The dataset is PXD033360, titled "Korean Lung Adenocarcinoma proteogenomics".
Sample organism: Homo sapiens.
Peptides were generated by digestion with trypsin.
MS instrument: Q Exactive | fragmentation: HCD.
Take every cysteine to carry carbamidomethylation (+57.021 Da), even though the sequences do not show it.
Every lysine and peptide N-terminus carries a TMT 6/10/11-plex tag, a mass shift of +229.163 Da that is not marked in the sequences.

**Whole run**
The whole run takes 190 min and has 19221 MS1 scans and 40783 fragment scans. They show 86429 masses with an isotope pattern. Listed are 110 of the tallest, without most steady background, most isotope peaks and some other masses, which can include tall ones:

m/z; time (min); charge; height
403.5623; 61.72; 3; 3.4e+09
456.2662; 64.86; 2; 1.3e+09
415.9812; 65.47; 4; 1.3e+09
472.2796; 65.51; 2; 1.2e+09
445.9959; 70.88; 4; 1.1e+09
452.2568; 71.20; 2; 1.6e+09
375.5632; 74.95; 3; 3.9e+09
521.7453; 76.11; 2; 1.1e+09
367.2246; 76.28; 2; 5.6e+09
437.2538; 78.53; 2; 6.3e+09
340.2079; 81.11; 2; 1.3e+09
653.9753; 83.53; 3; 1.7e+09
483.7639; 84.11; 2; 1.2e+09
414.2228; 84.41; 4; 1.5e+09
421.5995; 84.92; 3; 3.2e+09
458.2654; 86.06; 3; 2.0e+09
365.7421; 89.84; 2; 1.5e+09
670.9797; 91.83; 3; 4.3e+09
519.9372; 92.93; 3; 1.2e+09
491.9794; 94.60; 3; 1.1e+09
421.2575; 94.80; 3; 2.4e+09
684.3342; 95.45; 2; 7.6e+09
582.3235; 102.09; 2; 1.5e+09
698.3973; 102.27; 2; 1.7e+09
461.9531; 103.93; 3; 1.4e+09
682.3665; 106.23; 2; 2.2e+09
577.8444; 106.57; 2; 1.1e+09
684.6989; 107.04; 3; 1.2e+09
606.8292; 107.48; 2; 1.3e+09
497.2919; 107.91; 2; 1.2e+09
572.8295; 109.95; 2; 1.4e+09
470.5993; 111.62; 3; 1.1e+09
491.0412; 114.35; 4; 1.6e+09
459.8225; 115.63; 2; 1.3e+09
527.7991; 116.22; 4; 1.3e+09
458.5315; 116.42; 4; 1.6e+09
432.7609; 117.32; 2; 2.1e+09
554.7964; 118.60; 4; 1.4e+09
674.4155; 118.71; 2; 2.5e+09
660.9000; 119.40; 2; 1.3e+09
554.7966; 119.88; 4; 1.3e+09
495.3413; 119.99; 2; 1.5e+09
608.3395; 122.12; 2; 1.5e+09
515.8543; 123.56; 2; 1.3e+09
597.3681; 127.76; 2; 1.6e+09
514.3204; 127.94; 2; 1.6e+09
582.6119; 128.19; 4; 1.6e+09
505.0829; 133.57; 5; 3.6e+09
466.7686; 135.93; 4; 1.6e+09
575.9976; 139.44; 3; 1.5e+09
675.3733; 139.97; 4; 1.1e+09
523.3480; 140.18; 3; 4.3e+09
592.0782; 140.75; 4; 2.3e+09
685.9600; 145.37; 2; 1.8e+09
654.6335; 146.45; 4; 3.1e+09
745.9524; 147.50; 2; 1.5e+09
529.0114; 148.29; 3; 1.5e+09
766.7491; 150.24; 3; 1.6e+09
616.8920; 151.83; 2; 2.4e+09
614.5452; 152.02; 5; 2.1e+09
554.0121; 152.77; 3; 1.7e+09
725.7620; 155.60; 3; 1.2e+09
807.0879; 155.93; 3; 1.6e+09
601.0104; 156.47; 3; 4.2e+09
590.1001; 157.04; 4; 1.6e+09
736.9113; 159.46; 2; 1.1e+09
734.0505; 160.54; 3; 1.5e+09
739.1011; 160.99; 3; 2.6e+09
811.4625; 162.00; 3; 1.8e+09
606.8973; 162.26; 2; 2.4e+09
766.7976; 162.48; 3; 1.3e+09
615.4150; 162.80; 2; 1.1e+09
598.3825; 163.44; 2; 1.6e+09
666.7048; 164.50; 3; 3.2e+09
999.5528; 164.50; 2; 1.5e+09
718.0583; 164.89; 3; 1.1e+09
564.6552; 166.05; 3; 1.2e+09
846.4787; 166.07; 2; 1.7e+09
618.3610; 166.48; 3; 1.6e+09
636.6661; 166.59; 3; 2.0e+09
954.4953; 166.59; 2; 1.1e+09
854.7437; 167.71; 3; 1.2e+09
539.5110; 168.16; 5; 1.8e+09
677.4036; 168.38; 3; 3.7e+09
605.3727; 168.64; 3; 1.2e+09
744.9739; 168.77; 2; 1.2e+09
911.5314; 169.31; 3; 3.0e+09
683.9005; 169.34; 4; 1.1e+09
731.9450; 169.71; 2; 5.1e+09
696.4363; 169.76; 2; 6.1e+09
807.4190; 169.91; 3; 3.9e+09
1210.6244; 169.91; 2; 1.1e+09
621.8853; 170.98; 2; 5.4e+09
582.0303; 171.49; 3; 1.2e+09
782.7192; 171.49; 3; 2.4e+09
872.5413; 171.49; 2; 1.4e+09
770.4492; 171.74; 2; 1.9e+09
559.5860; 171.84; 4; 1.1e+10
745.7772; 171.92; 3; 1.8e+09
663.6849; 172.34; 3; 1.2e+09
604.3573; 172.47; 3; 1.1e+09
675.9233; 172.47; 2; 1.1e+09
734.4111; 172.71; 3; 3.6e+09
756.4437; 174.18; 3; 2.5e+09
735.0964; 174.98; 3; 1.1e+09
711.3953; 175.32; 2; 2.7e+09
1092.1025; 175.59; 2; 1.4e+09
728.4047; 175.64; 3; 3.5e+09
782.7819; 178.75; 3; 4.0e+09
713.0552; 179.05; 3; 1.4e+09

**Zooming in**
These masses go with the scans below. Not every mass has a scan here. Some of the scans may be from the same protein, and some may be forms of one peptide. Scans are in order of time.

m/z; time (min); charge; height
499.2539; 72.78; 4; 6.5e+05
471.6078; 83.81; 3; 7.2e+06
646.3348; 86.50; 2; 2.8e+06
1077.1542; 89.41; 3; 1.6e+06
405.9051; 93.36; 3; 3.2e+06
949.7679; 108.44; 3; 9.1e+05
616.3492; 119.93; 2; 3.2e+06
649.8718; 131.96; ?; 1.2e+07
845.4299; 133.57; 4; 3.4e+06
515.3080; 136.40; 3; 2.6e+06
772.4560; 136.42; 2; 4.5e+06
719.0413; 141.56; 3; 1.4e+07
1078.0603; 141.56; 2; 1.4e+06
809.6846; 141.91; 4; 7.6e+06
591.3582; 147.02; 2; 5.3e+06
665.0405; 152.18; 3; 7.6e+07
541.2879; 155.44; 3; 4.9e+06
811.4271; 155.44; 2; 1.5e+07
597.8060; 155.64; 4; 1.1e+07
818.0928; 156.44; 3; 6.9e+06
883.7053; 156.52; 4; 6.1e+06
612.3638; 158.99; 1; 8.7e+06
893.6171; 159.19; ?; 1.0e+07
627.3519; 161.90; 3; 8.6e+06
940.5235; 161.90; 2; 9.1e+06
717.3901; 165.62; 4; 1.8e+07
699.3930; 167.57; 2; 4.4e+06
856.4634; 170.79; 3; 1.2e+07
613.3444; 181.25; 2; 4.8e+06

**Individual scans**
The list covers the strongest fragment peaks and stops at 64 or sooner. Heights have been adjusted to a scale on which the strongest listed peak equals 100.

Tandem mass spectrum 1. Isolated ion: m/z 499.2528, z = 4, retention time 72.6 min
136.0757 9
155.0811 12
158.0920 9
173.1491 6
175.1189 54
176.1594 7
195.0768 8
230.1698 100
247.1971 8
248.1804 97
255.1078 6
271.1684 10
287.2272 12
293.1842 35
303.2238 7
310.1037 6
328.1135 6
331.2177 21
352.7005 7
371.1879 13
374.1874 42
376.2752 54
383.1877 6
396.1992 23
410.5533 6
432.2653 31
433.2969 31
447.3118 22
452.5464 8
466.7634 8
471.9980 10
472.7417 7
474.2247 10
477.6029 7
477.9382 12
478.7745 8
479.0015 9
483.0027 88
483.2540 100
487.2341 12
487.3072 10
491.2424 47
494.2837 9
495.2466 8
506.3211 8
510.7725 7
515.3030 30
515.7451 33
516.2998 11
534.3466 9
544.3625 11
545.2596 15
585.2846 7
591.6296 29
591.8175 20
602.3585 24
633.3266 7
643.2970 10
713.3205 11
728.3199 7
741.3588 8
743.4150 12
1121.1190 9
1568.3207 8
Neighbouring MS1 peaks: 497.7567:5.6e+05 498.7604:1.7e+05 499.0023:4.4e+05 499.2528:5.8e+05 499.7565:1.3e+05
Peak labels:
y1-NH3: 158.0920
y1: 175.1189
cleaved tag: 230.1698
a1: 303.2238
b1: 331.2177
y6++: 374.1874
y10+++: 396.1992
b2: 432.2653
y3-NH3: 474.2247
p-CH4SO++++: 483.0027
p-CH4SO++++ M+1: 483.2540
y8++: 487.2341
b7++: 510.7725
b3-CH4SO: 515.3030
y9++: 515.7451
y4-NH3: 545.2596
y10-NH3++: 585.2846
b5-CH4SO: 743.4150
ID: TTM(ox)LDRGPEGQACRR selected as M+1
Probability: 0.99
Source protein: Unconventional myosin-XVIIIa (MYO18A, Q92614)

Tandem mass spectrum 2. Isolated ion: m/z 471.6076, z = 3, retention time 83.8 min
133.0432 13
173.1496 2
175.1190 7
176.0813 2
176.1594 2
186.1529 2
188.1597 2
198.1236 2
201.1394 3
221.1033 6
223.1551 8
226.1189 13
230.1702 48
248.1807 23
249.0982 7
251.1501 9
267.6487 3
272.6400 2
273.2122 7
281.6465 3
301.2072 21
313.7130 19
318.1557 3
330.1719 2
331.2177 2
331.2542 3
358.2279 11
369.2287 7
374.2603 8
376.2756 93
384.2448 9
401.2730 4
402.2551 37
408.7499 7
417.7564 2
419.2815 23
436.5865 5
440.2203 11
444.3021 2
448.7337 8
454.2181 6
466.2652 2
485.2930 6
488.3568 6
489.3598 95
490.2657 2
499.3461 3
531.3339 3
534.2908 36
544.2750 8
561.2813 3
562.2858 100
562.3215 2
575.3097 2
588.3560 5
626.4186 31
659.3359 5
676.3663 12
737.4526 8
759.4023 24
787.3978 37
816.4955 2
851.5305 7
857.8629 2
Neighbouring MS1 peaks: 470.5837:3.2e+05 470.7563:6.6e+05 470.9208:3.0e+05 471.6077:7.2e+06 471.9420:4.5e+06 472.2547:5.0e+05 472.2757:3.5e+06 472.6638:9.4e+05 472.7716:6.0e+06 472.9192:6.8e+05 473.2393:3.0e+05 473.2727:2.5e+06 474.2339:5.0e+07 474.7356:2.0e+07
Peak labels:
imm C(cam): 133.0432
int. PQ-CO: 198.1236
int. HL-CO: 223.1551
int. PQ: 226.1189
cleaved tag: 230.1702
int. HL: 251.1501
a1: 273.2122
b1: 301.2072
y3++: 313.7130
y4-NH3++: 369.2287
a2: 374.2603
y1: 376.2756
b2-H2O: 384.2448
b2: 402.2551
y5-NH3++: 417.7564
b6-NH3++: 454.2181
y2: 489.3598
a3: 534.2908
b3-H2O: 544.2750
b3: 562.2858
y3: 626.4186
b4: 659.3359
y4-NH3: 737.4526
a5: 759.4023
b5: 787.3978
y5: 851.5305
ID: ATCPQHLK
Probability: 0.99
Source protein: Intercellular adhesion molecule 3 (ICAM3, P32942)

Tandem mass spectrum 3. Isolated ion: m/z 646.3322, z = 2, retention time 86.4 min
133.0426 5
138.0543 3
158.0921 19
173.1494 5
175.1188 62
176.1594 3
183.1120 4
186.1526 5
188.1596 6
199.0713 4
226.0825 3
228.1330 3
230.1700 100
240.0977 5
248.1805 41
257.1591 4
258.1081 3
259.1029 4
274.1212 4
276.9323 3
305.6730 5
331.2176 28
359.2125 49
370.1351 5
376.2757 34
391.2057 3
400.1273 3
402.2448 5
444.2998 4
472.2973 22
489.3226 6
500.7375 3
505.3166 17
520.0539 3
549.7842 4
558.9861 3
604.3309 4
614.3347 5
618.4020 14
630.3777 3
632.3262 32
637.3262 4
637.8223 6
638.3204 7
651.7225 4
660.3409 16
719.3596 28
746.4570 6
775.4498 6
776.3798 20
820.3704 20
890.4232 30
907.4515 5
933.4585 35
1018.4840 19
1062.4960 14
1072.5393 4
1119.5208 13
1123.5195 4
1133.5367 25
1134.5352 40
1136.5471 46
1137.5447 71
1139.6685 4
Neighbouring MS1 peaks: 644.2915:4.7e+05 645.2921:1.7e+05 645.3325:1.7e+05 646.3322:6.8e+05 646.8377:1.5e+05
Peak labels:
imm C(cam): 133.0426
y1-NH3: 158.0921
y1: 175.1188
int. QV: 228.1330
cleaved tag: 230.1700
y2-NH3: 257.1591
int. SGN: 259.1029
int. LC: 274.1212
a1: 331.2176
b1: 359.2125
y3: 402.2448
a2: 444.2998
b2: 472.2973
a3: 604.3309
b3: 632.3262
p-H2O++: 637.3262
p-NH3++: 637.8223
p-NH3++ M+1: 638.3204
y6: 660.3409
b4: 719.3596
b5: 776.3798
y7: 820.3704
b6: 890.4232
y8: 933.4585
b7: 1018.4840
ID: ELCSGNQVR
Probability: 0.99
Source protein: Thioredoxin domain-containing protein 5 (TXNDC5, Q8NBS9)

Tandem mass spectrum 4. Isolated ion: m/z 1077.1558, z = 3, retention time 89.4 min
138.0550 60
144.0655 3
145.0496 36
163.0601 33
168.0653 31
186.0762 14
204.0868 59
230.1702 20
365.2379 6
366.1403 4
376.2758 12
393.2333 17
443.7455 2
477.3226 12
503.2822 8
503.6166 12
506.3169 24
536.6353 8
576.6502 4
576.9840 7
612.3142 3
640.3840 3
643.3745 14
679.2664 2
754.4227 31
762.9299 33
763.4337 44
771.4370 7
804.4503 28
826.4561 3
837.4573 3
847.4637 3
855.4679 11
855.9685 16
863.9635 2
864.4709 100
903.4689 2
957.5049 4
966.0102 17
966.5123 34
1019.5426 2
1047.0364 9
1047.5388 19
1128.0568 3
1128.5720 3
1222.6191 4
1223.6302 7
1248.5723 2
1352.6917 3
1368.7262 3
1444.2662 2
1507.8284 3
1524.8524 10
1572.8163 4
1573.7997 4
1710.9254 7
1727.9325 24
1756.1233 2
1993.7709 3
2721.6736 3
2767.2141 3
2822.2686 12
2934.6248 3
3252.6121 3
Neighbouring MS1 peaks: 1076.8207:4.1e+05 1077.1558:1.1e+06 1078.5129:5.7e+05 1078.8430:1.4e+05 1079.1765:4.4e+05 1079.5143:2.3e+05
Peak labels:
HexNAc fragment: 138.0550
HexNAc fragment: 144.0655
HexNAc-2H2O: 168.0653
HexNAc-H2O: 186.0762
HexNAc: 204.0868
cleaved tag: 230.1702
a1: 365.2379
HexHexNAc: 366.1403
y1: 376.2758
b1: 393.2333
y2: 477.3226
b2: 506.3169
Y1+++: 576.6502
Y1+++ M+1: 576.9840
y3: 640.3840
b3: 643.3745
y4: 754.4227
Y0++: 762.9299
Y0++ M+1: 763.4337
b4: 771.4370
y5-H2O: 864.4709
Y2++: 966.0102
Y2++ M+1: 966.5123
y6: 1019.5426
Y3++: 1047.0364
Y3++ M+1: 1047.5388
Y4++: 1128.0568
Y0: 1524.8524
Y1: 1727.9325
ID: YIHQN(HexNAc2Hex8)YTK selected as M+2
Probability: 0.90
Source protein: Procollagen-lysine,2-oxoglutarate 5-dioxygenase 1 (PLOD1, Q02809)

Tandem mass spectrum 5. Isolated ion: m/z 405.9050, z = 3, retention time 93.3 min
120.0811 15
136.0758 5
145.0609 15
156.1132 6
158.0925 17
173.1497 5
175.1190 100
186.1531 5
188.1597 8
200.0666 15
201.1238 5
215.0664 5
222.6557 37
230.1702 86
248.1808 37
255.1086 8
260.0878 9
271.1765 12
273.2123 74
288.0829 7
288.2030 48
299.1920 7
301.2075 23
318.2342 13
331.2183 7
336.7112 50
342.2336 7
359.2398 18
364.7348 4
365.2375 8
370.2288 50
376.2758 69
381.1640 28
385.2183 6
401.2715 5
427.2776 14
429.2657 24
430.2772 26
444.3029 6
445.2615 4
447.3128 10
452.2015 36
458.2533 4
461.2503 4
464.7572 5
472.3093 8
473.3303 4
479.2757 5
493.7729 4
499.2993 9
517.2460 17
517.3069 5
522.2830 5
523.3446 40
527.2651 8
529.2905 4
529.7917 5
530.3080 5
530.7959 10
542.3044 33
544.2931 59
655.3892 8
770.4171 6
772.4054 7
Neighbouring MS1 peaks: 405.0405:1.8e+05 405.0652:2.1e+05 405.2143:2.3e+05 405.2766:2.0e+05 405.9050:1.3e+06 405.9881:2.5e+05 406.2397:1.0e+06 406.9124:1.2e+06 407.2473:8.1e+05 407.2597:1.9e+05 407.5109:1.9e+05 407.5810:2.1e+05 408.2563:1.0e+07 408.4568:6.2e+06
Peak labels:
y1-NH3: 158.0925
y1: 175.1190
y3++: 222.6557
cleaved tag: 230.1702
y2-NH3: 271.1765
a1: 273.2123
y2: 288.2030
b1: 301.2075
y5++: 336.7112
y6-H2O++: 385.2183
a2: 401.2715
y3-NH3: 427.2776
b2: 429.2657
y3: 444.3029
y7++: 458.2533
b6++: 464.7572
b3-NH3: 527.2651
y4-NH3: 542.3044
b3: 544.2931
y5-NH3: 655.3892
y6-NH3: 770.4171
b5: 772.4054
ID: AQDLDRIR
Probability: 0.99
Source protein: Dystrobrevin alpha (DTNA, Q9Y4J8)

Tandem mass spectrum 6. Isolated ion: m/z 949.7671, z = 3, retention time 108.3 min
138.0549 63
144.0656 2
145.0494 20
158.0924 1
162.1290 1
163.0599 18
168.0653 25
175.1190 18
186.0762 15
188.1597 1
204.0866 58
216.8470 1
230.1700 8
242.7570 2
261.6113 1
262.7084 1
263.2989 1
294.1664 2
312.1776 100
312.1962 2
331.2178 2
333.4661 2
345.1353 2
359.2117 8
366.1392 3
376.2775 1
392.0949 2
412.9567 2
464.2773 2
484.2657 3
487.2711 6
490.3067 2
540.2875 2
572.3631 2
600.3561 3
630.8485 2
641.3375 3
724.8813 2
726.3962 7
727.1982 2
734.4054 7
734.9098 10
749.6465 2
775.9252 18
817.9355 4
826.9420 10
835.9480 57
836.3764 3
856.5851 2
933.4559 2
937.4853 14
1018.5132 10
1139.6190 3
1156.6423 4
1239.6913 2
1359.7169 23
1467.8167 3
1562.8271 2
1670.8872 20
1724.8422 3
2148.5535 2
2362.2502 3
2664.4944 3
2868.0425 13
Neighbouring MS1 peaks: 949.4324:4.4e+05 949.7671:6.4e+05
Peak labels:
HexNAc fragment: 138.0549
HexNAc fragment: 144.0656
y1-NH3: 158.0924
HexNAc-2H2O: 168.0653
y1: 175.1190
HexNAc-H2O: 186.0762
HexNAc: 204.0866
cleaved tag: 230.1700
y2-H2O: 294.1664
y2: 312.1776
a1: 331.2178
b1: 359.2117
HexHexNAc: 366.1392
b2: 487.2711
y4: 540.2875
a3: 572.3631
b3: 600.3561
y5: 641.3375
Y0++: 734.4054
Y0++ M+1: 734.9098
Y1++: 835.9480
Y2++: 937.4853
Y3++: 1018.5132
b8-NH3: 1139.6190
b8: 1156.6423
Y0: 1467.8167
Y1: 1670.8872
ID: EQIN(HexNAc2Hex6)ITLDHR selected as M+1
Probability: 0.90
Source protein: Procollagen-lysine,2-oxoglutarate 5-dioxygenase 1 (PLOD1, Q02809)

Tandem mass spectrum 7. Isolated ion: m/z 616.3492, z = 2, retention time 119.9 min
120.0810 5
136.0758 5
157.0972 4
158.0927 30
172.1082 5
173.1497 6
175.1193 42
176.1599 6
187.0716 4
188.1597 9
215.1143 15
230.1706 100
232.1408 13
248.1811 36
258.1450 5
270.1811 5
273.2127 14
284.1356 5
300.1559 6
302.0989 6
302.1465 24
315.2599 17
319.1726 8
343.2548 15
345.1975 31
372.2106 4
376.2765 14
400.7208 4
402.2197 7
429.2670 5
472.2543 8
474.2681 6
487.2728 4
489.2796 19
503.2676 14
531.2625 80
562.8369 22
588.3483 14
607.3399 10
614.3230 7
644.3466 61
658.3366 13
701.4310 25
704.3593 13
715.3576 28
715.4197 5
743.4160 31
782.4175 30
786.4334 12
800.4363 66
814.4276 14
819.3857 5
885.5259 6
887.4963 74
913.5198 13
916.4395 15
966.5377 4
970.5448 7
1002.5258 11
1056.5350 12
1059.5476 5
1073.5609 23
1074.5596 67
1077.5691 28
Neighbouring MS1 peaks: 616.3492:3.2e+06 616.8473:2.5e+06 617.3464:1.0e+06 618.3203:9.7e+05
Peak labels:
int. VG: 157.0972
y1-NH3: 158.0927
y1: 175.1193
int. GE: 187.0716
y2-NH3: 215.1143
cleaved tag: 230.1706
y2: 232.1408
int. GLS: 258.1450
int. IVG: 270.1811
int. GEI: 300.1559
y3-NH3: 302.1465
y3: 319.1726
b1: 345.1975
b2: 402.2197
y5-NH3: 472.2543
y5: 489.2796
a3: 503.2676
b3: 531.2625
y6: 588.3483
p-H2O++: 607.3399
b4: 644.3466
y7: 701.4310
a5: 715.4197
b5: 743.4160
b6: 800.4363
a7: 885.5259
y9: 887.4963
b7: 913.5198
ID: DGEIVGLSGR
Probability: 0.90
Source protein: Tripeptidyl-peptidase 2 (TPP2, P29144)

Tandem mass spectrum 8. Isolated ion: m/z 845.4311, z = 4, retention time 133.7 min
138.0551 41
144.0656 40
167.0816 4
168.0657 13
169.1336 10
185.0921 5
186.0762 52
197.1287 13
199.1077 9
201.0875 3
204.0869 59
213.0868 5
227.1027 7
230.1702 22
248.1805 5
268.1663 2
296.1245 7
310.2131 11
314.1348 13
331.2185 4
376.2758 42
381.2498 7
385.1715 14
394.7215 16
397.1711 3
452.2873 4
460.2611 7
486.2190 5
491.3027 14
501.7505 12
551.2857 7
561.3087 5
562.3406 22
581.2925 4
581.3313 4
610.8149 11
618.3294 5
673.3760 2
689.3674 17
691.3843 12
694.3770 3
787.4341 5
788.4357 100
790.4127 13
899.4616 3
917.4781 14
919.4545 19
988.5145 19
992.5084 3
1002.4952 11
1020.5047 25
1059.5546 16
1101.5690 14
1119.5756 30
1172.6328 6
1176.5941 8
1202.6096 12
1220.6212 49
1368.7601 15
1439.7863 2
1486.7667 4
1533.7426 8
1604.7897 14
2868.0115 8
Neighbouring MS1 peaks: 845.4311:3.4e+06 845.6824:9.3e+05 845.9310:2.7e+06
Peak labels:
HexNAc fragment: 138.0551
HexNAc fragment: 144.0656
int. PS-H2O: 167.0816
HexNAc-2H2O: 168.0657
int. PV-CO: 169.1336
int. PS: 185.0921
HexNAc-H2O: 186.0762
int. PV: 197.1287
int. TP: 199.1077
int. EA: 201.0875
HexNAc: 204.0869
int. EP: 227.1027
cleaved tag: 230.1702
int. APV: 268.1663
int. PSE-H2O: 296.1245
int. PVL: 310.2131
int. PSE: 314.1348
b1: 331.2185
y1: 376.2758
int. APVL: 381.2498
int. PSEA: 385.1715
y5++: 394.7215
int. PVLAA: 452.2873
b2: 460.2611
y2: 491.3027
b3: 561.3087
y3: 562.3406
int. PSEAPV: 581.2925
int. PVLAAE: 581.3313
b4: 618.3294
y4-H2O: 673.3760
b5: 689.3674
y4: 691.3843
y5: 788.4357
b6: 790.4127
y6-H2O: 899.4616
y6: 917.4781
b7: 919.4545
y7: 988.5145
a8: 992.5084
b8-H2O: 1002.4952
b8: 1020.5047
y8: 1059.5546
b9-H2O: 1101.5690
b9: 1119.5756
y9: 1172.6328
b10-H2O: 1202.6096
b10: 1220.6212
y11: 1368.7601
y12: 1439.7863
Y0++: 1486.7667
b13: 1533.7426
b14: 1604.7897
ID: TETGATETVTPSEAPVLAAEPEADK with O-linked sugar of composition HexNAc2 (+406.159 Da); the site is not settled
Probability: 0.90
Source protein: Thioredoxin domain-containing protein 5 (TXNDC5, Q8NBS9)

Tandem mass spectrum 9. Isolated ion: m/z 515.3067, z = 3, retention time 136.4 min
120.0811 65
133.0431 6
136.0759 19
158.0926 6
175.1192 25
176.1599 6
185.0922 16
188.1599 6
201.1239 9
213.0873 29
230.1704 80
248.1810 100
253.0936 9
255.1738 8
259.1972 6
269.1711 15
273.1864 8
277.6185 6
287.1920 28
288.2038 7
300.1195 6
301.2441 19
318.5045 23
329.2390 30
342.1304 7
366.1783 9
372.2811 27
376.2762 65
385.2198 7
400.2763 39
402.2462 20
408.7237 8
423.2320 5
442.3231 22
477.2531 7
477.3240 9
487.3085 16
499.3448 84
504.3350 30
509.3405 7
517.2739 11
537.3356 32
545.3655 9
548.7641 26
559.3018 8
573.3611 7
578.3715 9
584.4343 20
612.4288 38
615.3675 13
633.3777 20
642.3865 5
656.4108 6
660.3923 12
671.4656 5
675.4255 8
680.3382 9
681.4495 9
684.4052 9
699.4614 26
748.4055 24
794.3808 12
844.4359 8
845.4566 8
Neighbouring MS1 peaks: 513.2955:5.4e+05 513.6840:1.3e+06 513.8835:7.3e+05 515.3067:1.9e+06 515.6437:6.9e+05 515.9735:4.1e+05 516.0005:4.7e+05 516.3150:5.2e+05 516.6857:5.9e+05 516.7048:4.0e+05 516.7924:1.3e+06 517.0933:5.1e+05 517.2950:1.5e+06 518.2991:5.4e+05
Peak labels:
cleaved tag: 230.1704
int. SPD: 300.1195
a1: 301.2441
b1: 329.2390
int. PDE: 342.1304
y1: 376.2762
y5++: 423.2320
b2: 442.3231
y2-NH3: 487.3085
b3: 499.3448
y2: 504.3350
a4: 584.4343
b4: 612.4288
y3-H2O: 615.3675
y3: 633.3777
a5: 671.4656
b5-H2O: 681.4495
b5: 699.4614
y4: 748.4055
y5: 845.4566
ID: VLGISPDEQK
Probability: 0.99
Source protein: Unconventional myosin-XVIIIa (MYO18A, Q92614)

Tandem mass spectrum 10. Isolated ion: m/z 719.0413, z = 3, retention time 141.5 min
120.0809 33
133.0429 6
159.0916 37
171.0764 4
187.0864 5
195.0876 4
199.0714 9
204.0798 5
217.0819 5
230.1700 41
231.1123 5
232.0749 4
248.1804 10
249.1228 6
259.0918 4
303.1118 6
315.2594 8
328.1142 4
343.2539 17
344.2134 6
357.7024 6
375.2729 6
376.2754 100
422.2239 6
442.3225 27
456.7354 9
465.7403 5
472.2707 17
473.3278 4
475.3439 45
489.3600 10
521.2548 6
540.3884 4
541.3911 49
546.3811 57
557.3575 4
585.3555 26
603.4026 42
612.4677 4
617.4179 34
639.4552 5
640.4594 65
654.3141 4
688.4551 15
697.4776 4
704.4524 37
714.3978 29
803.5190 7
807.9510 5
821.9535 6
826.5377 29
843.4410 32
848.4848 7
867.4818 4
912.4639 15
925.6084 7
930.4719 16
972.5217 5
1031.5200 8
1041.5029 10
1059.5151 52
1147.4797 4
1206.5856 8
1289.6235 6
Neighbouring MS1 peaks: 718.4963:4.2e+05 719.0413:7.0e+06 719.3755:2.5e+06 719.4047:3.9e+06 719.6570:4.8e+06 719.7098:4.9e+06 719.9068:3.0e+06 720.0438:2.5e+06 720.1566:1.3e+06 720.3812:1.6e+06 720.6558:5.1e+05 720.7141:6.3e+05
Peak labels:
imm F: 120.0809
imm C(cam): 133.0429
int. ES-H2O: 199.0714
int. CA-CO: 204.0798
int. ES: 217.0819
cleaved tag: 230.1700
int. FT-H2O: 231.1123
int. CA: 232.0749
int. FT: 249.1228
int. EE: 259.0918
int. CAA: 303.1118
b1: 344.2134
y1: 376.2754
b2: 472.2707
y2: 475.3439
y3: 546.3811
a3: 557.3575
b3: 585.3555
y4: 617.4179
y5: 688.4551
b4: 714.3978
b5: 843.4410
y6: 848.4848
b6-H2O: 912.4639
b6: 930.4719
a7: 1031.5200
b7-H2O: 1041.5029
b7: 1059.5151
b8: 1206.5856
b9-H2O: 1289.6235
ID: NQLEESEFTCAAAVK
Probability: 0.99
Source protein: Unconventional myosin-XVIIIa (MYO18A, Q92614)

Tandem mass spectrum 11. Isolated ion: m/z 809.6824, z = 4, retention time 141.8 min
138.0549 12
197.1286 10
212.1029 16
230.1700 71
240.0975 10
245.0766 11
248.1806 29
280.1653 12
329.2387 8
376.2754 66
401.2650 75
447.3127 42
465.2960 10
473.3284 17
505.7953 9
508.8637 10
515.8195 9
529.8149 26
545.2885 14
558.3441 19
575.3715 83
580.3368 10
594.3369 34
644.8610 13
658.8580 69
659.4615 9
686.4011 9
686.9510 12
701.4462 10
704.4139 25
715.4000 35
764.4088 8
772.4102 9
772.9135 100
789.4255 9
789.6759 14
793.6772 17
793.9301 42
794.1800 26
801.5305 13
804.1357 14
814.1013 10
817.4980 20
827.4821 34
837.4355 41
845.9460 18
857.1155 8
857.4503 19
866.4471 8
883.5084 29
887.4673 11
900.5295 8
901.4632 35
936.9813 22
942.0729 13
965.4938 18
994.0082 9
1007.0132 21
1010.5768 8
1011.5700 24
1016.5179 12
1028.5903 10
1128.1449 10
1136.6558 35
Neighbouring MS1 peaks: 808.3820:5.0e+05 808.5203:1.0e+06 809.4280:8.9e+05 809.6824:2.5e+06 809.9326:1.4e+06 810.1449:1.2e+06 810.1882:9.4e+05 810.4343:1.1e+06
Peak labels:
cleaved tag: 230.1700
int. DE: 245.0766
b1: 329.2387
y1: 376.2754
b3++: 401.2650
y2: 447.3127
b4++: 465.2960
b5++: 529.8149
y3-NH3: 558.3441
y3: 575.3715
b6++: 594.3369
y9-H2O++: 644.8610
b7++: 658.8580
y4-H2O: 686.4011
y4: 704.4139
b8++: 715.4000
b9++: 772.9135
p-CH4SO++++: 793.6772
p-CH4SO++++ M+1: 793.9301
p-CH4SO++++ M+2: 794.1800
b3: 801.5305
y5: 817.4980
b10++: 837.4355
y6-CH4SO: 900.5295
b11++: 901.4632
b12++: 936.9813
b13++: 965.4938
b14-H2O++: 1007.0132
y16-NH3++: 1016.5179
y7-CH4SO: 1028.5903
ID: VKDQEEELDEQAGTIQM(ox)LEQAK
Probability: 0.99
Source protein: Unconventional myosin-XVIIIa (MYO18A, Q92614)

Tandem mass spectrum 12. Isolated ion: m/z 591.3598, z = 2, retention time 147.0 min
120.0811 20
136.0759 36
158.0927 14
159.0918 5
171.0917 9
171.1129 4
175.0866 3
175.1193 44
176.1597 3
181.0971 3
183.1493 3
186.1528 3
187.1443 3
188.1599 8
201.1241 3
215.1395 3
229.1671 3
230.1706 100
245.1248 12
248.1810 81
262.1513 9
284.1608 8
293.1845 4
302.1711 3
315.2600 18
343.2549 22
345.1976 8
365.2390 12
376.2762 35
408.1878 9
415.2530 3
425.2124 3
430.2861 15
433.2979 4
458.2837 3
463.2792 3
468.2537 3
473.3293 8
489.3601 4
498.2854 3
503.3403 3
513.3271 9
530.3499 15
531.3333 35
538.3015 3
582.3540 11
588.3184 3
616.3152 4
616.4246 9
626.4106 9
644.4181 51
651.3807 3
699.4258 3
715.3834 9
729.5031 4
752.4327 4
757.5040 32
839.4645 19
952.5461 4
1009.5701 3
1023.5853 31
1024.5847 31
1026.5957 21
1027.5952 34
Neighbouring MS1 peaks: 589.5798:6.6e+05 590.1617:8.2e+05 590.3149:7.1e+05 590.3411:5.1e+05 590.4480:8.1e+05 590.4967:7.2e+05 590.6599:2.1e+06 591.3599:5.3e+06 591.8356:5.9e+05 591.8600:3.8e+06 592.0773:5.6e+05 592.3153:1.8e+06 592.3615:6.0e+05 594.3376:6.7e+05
Peak labels:
imm Y: 136.0759
y1-NH3: 158.0927
y1: 175.1193
int. TI-CO: 187.1443
int. TI: 215.1395
cleaved tag: 230.1706
y2-NH3: 245.1248
y2: 262.1513
int. STI-H2O: 284.1608
int. STI: 302.1711
a1: 315.2600
b1: 343.2549
y3-NH3: 408.1878
int. STIL: 415.2530
y3: 425.2124
b2: 430.2861
a3: 503.3403
b3-H2O: 513.3271
b3: 531.3333
y4: 538.3015
p-H2O++: 582.3540
a4: 616.4246
b4-H2O: 626.4106
b4: 644.4181
y5: 651.3807
a5: 729.5031
y6: 752.4327
b5: 757.5040
y7: 839.4645
ID: LSTILYSR
Probability: 0.99
Source protein: Proteasome subunit beta type-1 (PSMB1, P20618)

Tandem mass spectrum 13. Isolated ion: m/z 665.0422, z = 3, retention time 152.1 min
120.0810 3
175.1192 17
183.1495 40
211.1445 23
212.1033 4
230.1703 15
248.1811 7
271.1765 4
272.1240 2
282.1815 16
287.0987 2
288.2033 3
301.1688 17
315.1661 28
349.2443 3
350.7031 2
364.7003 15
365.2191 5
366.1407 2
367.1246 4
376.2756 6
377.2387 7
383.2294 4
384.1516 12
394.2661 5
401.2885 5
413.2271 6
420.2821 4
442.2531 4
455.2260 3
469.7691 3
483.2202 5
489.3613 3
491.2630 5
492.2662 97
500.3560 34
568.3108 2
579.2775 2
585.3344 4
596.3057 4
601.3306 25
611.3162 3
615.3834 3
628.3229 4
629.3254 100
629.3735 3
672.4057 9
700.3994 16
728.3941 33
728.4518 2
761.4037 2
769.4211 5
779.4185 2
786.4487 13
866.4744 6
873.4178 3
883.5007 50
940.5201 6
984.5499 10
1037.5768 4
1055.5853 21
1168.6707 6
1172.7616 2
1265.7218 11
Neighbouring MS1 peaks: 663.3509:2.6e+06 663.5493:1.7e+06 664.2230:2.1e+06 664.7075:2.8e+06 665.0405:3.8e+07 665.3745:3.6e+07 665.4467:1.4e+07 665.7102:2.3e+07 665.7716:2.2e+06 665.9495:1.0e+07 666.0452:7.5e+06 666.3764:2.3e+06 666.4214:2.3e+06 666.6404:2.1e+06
Peak labels:
imm F: 120.0810
y1: 175.1192
int. PL-CO: 183.1495
int. PL: 211.1445
int. PN: 212.1033
cleaved tag: 230.1703
y2-NH3: 271.1765
int. GDV: 272.1240
int. PLA: 282.1815
int. NGD: 287.0987
y2: 288.2033
b3++: 315.1661
a1: 349.2443
b4++: 364.7003
b1: 377.2387
int. PLAT: 383.2294
int. PNGD: 384.1516
y3: 401.2885
b5++: 413.2271
y8++: 442.2531
b6++: 469.7691
int. PNGDV: 483.2202
b2: 492.2662
y4: 500.3560
int. PNGDVL: 596.3057
a3: 601.3306
b3-H2O: 611.3162
y5: 615.3834
b3: 629.3254
y6: 672.4057
a4: 700.3994
b4: 728.3941
y7-NH3: 769.4211
y7: 786.4487
y8-NH3: 866.4744
y8: 883.5007
y9: 984.5499
y10-H2O: 1037.5768
y10: 1055.5853
y11: 1168.6707
y12: 1265.7218
ID: FDHVPLATPNGDVLIR
Probability: 0.99
Source protein: ATP-binding cassette sub-family D member 3 (ABCD3, P28288)

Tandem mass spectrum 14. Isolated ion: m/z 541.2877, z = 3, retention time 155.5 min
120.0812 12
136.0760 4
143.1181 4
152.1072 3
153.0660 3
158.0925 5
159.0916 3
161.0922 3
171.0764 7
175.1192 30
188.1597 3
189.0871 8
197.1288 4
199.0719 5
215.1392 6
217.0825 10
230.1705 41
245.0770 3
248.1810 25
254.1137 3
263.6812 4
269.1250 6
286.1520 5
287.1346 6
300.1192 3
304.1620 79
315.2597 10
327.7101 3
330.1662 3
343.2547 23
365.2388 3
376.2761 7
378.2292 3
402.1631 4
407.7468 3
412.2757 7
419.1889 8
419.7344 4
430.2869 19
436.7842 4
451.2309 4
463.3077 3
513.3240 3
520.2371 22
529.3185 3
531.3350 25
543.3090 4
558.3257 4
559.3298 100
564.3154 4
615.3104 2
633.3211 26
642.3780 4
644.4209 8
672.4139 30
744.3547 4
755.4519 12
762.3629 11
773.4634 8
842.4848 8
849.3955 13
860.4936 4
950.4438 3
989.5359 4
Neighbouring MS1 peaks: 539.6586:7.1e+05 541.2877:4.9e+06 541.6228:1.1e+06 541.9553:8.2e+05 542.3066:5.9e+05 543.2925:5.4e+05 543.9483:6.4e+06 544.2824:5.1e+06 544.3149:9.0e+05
Peak labels:
y1-NH3: 158.0925
int. TS-CO: 161.0922
int. TS-H2O: 171.0764
y1: 175.1192
int. TS: 189.0871
int. LT-H2O: 197.1288
int. SE-H2O: 199.0719
int. LT: 215.1392
int. SE: 217.0825
cleaved tag: 230.1705
int. DE: 245.0770
y2-H2O: 286.1520
y2-NH3: 287.1346
y2: 304.1620
a1: 315.2597
int. SEL: 330.1662
b1: 343.2547
y3-NH3: 402.1631
b2-H2O: 412.2757
y3: 419.1889
b2: 430.2869
y4: 520.2371
a3: 531.3350
b3: 559.3298
y5-H2O: 615.3104
y5: 633.3211
a4: 644.4209
b4: 672.4139
y6-H2O: 744.3547
b5-H2O: 755.4519
y6: 762.3629
b5: 773.4634
b6-H2O: 842.4848
y7: 849.3955
b6: 860.4936
y8: 950.4438
b7: 989.5359
ID: ISELTSELTDER
Probability: 0.99
Source protein: Unconventional myosin-XVIIIa (MYO18A, Q92614)

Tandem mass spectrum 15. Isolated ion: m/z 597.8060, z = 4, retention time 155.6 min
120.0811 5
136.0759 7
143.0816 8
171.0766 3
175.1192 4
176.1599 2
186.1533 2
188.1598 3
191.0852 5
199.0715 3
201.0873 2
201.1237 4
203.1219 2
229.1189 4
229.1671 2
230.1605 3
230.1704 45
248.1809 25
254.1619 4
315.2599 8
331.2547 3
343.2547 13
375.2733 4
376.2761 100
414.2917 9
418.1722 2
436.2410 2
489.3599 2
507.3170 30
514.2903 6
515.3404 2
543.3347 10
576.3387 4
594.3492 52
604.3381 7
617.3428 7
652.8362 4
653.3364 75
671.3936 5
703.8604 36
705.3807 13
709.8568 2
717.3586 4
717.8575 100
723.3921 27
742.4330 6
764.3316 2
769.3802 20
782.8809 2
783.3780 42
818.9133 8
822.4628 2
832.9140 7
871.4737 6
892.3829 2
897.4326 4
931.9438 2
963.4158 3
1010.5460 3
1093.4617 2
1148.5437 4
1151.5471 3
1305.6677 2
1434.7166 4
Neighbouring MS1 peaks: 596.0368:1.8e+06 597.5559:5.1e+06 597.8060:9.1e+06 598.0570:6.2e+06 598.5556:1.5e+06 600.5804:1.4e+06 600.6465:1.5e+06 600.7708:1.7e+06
Peak labels: none
ID: unidentified

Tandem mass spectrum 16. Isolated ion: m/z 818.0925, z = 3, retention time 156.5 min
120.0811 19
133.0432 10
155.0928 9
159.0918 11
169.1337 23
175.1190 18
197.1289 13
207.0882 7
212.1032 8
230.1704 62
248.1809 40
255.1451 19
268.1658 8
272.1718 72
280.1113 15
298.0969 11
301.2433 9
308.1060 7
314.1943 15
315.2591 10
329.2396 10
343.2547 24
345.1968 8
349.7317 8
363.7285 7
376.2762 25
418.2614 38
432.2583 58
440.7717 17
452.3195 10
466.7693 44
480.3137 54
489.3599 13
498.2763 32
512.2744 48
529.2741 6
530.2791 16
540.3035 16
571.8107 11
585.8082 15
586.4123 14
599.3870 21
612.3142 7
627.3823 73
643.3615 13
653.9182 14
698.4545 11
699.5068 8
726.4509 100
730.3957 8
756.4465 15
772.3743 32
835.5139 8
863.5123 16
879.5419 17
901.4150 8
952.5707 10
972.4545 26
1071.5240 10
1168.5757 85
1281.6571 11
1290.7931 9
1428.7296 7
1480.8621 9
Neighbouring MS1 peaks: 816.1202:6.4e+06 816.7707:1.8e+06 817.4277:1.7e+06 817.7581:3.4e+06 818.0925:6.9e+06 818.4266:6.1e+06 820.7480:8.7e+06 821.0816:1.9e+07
Peak labels:
imm F: 120.0811
imm C(cam): 133.0432
imm W: 159.0918
int. PV-CO: 169.1337
y1: 175.1190
int. PV: 197.1289
cleaved tag: 230.1704
y2-NH3: 255.1451
int. PVA: 268.1658
y2: 272.1718
int. CF-CO: 280.1113
int. HC: 298.0969
int. CF: 308.1060
b3++: 314.1943
a1: 315.2591
b1: 343.2547
b4++: 363.7285
b5++: 432.2583
a2: 452.3195
b2: 480.3137
b6++: 512.2744
y5: 529.2741
y5 M+1: 530.2791
b7++: 585.8082
a3: 599.3870
b3: 627.3823
a4: 698.4545
b4: 726.4509
y7: 772.3743
a5: 835.5139
b5: 863.5123
y8: 901.4150
y9: 972.4545
y10: 1071.5240
y11: 1168.5757
y12: 1281.6571
y13: 1428.7296
ID: LHFVHCFLPVAEGWAGEPR selected as M+1
Probability: 0.99
Source protein: Unconventional myosin-XVIIIa (MYO18A, Q92614)

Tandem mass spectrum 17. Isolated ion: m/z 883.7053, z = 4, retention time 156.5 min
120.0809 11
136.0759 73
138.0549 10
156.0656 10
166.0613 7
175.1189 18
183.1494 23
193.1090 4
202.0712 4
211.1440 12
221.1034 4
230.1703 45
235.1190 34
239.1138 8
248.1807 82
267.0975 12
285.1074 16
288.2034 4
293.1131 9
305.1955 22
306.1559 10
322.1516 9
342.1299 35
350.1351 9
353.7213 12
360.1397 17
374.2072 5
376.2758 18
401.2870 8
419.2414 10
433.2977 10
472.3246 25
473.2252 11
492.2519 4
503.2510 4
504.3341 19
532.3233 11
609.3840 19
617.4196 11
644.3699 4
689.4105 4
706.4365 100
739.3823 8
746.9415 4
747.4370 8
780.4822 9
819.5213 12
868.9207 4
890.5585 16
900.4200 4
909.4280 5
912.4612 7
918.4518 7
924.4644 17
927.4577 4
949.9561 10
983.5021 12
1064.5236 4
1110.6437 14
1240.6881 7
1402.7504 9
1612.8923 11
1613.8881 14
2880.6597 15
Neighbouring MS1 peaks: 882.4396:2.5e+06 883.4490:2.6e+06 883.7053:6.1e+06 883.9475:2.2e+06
Peak labels: none
ID: no confident match

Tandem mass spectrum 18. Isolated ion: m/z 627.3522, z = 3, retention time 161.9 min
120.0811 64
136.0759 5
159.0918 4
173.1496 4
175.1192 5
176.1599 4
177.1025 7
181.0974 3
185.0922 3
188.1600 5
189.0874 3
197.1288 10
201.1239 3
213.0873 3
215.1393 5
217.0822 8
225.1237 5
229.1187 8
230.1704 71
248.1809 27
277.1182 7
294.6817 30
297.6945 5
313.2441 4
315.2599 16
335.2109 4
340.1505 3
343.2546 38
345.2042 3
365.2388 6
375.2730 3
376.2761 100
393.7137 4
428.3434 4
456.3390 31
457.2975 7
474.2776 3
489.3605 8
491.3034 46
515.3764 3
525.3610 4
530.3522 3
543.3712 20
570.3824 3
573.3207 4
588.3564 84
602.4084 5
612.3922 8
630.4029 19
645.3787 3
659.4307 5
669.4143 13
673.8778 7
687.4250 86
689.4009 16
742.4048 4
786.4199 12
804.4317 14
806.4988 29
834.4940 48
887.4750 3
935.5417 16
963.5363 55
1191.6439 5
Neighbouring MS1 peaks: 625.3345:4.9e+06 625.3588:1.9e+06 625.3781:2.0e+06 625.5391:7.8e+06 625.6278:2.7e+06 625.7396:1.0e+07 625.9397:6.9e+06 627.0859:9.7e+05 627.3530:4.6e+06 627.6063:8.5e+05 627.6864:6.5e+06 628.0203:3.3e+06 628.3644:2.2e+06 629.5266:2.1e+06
Peak labels:
imm F: 120.0811
int. PD-CO: 185.0922
int. DT-CO: 189.0874
int. LS: 201.1239
int. PD: 213.0873
int. DT: 217.0822
int. ID: 229.1187
cleaved tag: 230.1704
int. FE: 277.1182
y3++: 294.6817
a1: 315.2599
b1: 343.2546
y4++: 345.2042
y1: 376.2761
y5-H2O++: 393.7137
a2: 428.3434
b2: 456.3390
y2-NH3: 474.2776
y2: 491.3034
a3: 515.3764
b3-H2O: 525.3610
b3: 543.3712
y3: 588.3564
a4: 602.4084
b4-H2O: 612.3922
b4: 630.4029
a5: 659.4307
b5-H2O: 669.4143
b5: 687.4250
y4: 689.4009
y5-H2O: 786.4199
y5: 804.4317
a6: 806.4988
b6: 834.4940
a7: 935.5417
b7: 963.5363
b9: 1191.6439
ID: LLSSGFEIDTPDK
Probability: 0.99
Source protein: Serine/threonine-protein phosphatase 6 regulatory ankyrin repeat subunit B (ANKRD44, Q8N8A2)

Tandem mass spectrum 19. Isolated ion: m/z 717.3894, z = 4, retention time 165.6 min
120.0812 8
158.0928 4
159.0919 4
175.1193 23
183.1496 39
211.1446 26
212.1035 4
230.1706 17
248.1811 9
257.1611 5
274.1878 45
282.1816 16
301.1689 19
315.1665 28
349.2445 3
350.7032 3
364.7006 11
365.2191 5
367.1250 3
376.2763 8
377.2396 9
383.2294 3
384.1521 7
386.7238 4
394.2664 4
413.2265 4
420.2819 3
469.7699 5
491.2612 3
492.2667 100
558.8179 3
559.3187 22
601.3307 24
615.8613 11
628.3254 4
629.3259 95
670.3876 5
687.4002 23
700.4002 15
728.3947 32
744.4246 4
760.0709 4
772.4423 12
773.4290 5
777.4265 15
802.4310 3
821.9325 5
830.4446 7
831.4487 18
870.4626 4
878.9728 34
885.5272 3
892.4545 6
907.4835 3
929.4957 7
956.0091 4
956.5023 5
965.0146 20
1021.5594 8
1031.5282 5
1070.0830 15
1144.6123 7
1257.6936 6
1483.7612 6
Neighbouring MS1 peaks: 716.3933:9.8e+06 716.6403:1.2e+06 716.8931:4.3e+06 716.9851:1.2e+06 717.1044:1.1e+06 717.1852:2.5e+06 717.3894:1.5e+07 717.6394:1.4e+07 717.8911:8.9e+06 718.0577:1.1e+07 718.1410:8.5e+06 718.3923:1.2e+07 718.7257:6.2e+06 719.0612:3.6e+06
Against scan 13, the neutral mass is about 873.42 Da heavier. The peaks in common include scan 13's b2, b3, b3++, b4, b4++, b5++, b6++ and y1. Shifted by that mass, divided by the ion's charge: scan 13's y8++ to 878.9728 (y15++ here).
Peak labels:
imm F: 120.0812
y1-NH3: 158.0928
y1: 175.1193
int. PL-CO: 183.1496
int. PL: 211.1446
int. PN: 212.1035
cleaved tag: 230.1706
y2-NH3: 257.1611
y2: 274.1878
int. PLA: 282.1816
b3++: 315.1665
a1: 349.2445
b4++: 364.7006
b1: 377.2396
int. PLAT: 383.2294
int. PNGD: 384.1521
b5++: 413.2265
b6++: 469.7699
b2: 492.2667
a3: 601.3307
b3: 629.3259
y11++: 687.4002
a4: 700.4002
b4: 728.3947
y13++: 773.4290
y6: 777.4265
y14-NH3++: 821.9325
y14++: 830.4446
y15-NH3++: 870.4626
y15++: 878.9728
y7: 892.4545
y16++: 929.4957
y17-H2O++: 956.0091
y17-NH3++: 956.5023
y17++: 965.0146
y18++: 1021.5594
y8-NH3: 1031.5282
y19++: 1070.0830
y9-NH3: 1144.6123
y10-NH3: 1257.6936
ID: FDHVPLATPNGDVLIRDLNFEVR
Probability: 0.99
Source protein: ATP-binding cassette sub-family D member 3 (ABCD3, P28288)

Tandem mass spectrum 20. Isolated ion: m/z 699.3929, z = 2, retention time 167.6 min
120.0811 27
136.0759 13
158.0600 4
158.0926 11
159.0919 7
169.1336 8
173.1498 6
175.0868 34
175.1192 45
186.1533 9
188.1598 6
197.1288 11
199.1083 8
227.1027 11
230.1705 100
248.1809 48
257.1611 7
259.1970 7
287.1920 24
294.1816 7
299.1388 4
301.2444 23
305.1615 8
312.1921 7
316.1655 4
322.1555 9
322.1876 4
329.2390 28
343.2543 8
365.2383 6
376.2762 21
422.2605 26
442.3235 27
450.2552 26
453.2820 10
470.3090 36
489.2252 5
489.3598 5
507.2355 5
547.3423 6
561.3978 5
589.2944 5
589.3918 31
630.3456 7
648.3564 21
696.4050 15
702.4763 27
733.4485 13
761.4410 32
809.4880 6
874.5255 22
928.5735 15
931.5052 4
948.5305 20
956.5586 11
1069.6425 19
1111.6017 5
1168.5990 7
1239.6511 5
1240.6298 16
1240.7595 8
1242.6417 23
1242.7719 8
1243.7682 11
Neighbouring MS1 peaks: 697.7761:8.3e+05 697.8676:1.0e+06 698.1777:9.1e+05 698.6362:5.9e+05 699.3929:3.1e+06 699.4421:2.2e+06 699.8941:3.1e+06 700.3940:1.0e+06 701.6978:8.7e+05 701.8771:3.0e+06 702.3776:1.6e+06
Peak labels:
imm F: 120.0811
imm Y: 136.0759
y1-NH3: 158.0926
imm W: 159.0919
y1: 175.1192
cleaved tag: 230.1705
a1: 259.1970
b1: 287.1920
int. PTL-H2O: 294.1816
y2-NH3: 305.1615
int. PTL: 312.1921
y2: 322.1876
a2: 422.2605
b2: 450.2552
y3-NH3: 507.2355
b4-H2O: 630.3456
b4: 648.3564
a5: 733.4485
b5: 761.4410
b6: 874.5255
y7-NH3: 931.5052
y7: 948.5305
y8: 1111.6017
ID: GYPTLLW(ox)FR
Probability: 0.90
Source protein: Thioredoxin domain-containing protein 5 (TXNDC5, Q8NBS9)

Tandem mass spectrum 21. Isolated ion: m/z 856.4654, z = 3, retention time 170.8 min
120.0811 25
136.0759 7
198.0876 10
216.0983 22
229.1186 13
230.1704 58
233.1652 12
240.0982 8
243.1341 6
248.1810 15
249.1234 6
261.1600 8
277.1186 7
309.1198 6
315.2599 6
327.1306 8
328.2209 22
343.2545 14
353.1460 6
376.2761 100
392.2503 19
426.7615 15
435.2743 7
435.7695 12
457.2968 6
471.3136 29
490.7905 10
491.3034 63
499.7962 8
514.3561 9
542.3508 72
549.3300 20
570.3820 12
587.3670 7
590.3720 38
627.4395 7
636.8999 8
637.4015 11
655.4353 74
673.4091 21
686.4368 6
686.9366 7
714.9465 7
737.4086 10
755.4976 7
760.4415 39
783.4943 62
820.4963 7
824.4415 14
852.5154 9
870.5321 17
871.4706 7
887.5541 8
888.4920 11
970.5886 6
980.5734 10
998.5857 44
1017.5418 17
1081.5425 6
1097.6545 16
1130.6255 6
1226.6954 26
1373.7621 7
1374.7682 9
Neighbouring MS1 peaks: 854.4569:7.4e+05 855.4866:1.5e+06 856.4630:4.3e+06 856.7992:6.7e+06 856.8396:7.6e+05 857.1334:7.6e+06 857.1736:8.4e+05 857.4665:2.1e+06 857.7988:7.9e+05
Peak labels:
imm F: 120.0811
int. QS-H2O: 198.0876
int. QS: 216.0983
int. VE: 229.1186
cleaved tag: 230.1704
int. FL-CO: 233.1652
int. LE: 243.1341
int. EF-CO: 249.1234
int. FL: 261.1600
int. EF: 277.1186
a1: 315.2599
b1: 343.2545
y1: 376.2761
b2: 471.3136
y2: 491.3034
a3: 514.3561
b3: 542.3508
y3: 590.3720
a4: 627.4395
b4: 655.4353
y4-CH4SO: 673.4091
y4: 737.4086
a5: 755.4976
y5-CH4SO: 760.4415
b5: 783.4943
y5: 824.4415
b6-H2O: 852.5154
b6: 870.5321
a7: 970.5886
b7-H2O: 980.5734
b7: 998.5857
y7-CH4SO: 1017.5418
y7: 1081.5425
b8: 1097.6545
y8-CH4SO: 1130.6255
b9: 1226.6954
b10: 1373.7621
b10 M+1: 1374.7682
ID: LQALQSQVEFLEQSM(ox)VDK
Probability: 0.99
Source protein: Unconventional myosin-XVIIIa (MYO18A, Q92614)

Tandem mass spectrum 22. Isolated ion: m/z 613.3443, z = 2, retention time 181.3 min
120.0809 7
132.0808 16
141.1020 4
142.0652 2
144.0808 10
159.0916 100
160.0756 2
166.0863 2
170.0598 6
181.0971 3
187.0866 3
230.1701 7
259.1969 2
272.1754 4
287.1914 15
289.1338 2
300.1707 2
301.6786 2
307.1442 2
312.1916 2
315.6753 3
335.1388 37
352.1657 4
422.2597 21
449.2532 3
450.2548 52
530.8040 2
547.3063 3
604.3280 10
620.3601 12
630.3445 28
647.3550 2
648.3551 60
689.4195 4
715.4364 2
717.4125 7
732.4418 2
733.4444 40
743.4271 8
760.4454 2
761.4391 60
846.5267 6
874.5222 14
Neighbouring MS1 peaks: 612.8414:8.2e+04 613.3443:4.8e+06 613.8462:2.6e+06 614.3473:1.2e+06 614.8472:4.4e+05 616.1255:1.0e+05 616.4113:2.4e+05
Compared with scan 20, the neutral mass is about 172.10 Da lighter. Shared peaks include scan 20's b1, b2, b4, b5 and b6.
Peak labels:
imm F: 120.0809
imm W: 159.0916
y1: 166.0863
cleaved tag: 230.1701
a1: 259.1969
int. LW-CO: 272.1754
b1: 287.1914
int. LW: 300.1707
int. PTL: 312.1916
y2: 352.1657
a2: 422.2597
b2: 450.2548
b3: 547.3063
a4: 620.3601
b4-H2O: 630.3445
b4: 648.3551
a5: 733.4444
b5-H2O: 743.4271
b5: 761.4391
a6: 846.5267
b6: 874.5222
ID: GYPTLLWF
Probability: 0.99
Source protein: Thioredoxin domain-containing protein 5 (TXNDC5, Q8NBS9)

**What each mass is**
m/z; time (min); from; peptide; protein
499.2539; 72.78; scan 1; TTM(ox)LDRGPEGQACRR selected as M+1; MYO18A
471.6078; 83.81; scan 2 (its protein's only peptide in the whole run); ATCPQHLK; ICAM3 (rests on one peptide)
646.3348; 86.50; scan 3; ELCSGNQVR; TXNDC5
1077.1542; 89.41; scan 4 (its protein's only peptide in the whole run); YIHQN(HexNAc2Hex8)YTK selected as M+2; PLOD1 (rests on one peptide)
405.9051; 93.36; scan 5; AQDLDRIR; DTNA
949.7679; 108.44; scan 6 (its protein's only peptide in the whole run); EQIN(HexNAc2Hex6)ITLDHR selected as M+1; PLOD1 (rests on one peptide)
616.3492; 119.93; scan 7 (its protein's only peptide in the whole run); DGEIVGLSGR; TPP2 (rests on one peptide)
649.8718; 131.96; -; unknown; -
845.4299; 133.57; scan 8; TETGATETVTPSEAPVLAAEPEADK + O-linked sugar of composition HexNAc2 (+406.159 Da) (site open); TXNDC5
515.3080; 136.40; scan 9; VLGISPDEQK; MYO18A
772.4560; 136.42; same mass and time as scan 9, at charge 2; VLGISPDEQK; MYO18A
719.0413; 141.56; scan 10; NQLEESEFTCAAAVK; MYO18A
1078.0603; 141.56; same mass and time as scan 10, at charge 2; NQLEESEFTCAAAVK; MYO18A
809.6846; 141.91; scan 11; VKDQEEELDEQAGTIQM(ox)LEQAK; MYO18A
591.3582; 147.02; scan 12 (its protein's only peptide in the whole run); LSTILYSR; PSMB1 (rests on one peptide)
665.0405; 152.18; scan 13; FDHVPLATPNGDVLIR; ABCD3
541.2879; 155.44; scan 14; ISELTSELTDER; MYO18A
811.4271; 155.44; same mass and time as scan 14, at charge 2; ISELTSELTDER; MYO18A
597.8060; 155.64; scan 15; unknown; -
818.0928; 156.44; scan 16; LHFVHCFLPVAEGWAGEPR selected as M+1; MYO18A
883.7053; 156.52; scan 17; unknown; -
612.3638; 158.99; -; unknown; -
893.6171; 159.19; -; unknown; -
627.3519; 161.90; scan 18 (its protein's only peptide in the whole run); LLSSGFEIDTPDK; ANKRD44 (rests on one peptide)
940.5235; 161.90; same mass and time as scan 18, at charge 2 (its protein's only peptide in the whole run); LLSSGFEIDTPDK; ANKRD44 (rests on one peptide)
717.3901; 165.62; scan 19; FDHVPLATPNGDVLIRDLNFEVR; ABCD3
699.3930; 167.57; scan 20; GYPTLLW(ox)FR; TXNDC5
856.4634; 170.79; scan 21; LQALQSQVEFLEQSM(ox)VDK; MYO18A
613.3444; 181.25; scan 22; GYPTLLWF; TXNDC5

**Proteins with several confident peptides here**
- Scans 1, 9, 10, 11, 14, 16 and 21: 7 peptides of Unconventional myosin-XVIIIa (MYO18A, Q92614). These scans cover residues 238-252, 651-660, 1041-1059, 1291-1302, 1551-1572, 1690-1704 and 1797-1814 of its 2054 residues.
- Scans 3, 8, 20 and 22: 4 peptides of Thioredoxin domain-containing protein 5 (TXNDC5, Q8NBS9). These scans cover residues 252-269 and 297-321 of its 432 residues.
- Scans 4 and 6: 2 peptides of Procollagen-lysine,2-oxoglutarate 5-dioxygenase 1 (PLOD1, Q02809). These scans cover residues 194-203 and 534-541 of its 727 residues.
- Scans 13 and 19: 2 peptides of ATP-binding cassette sub-family D member 3 (ABCD3, P28288). These scans cover residues 442-464 of its 659 residues.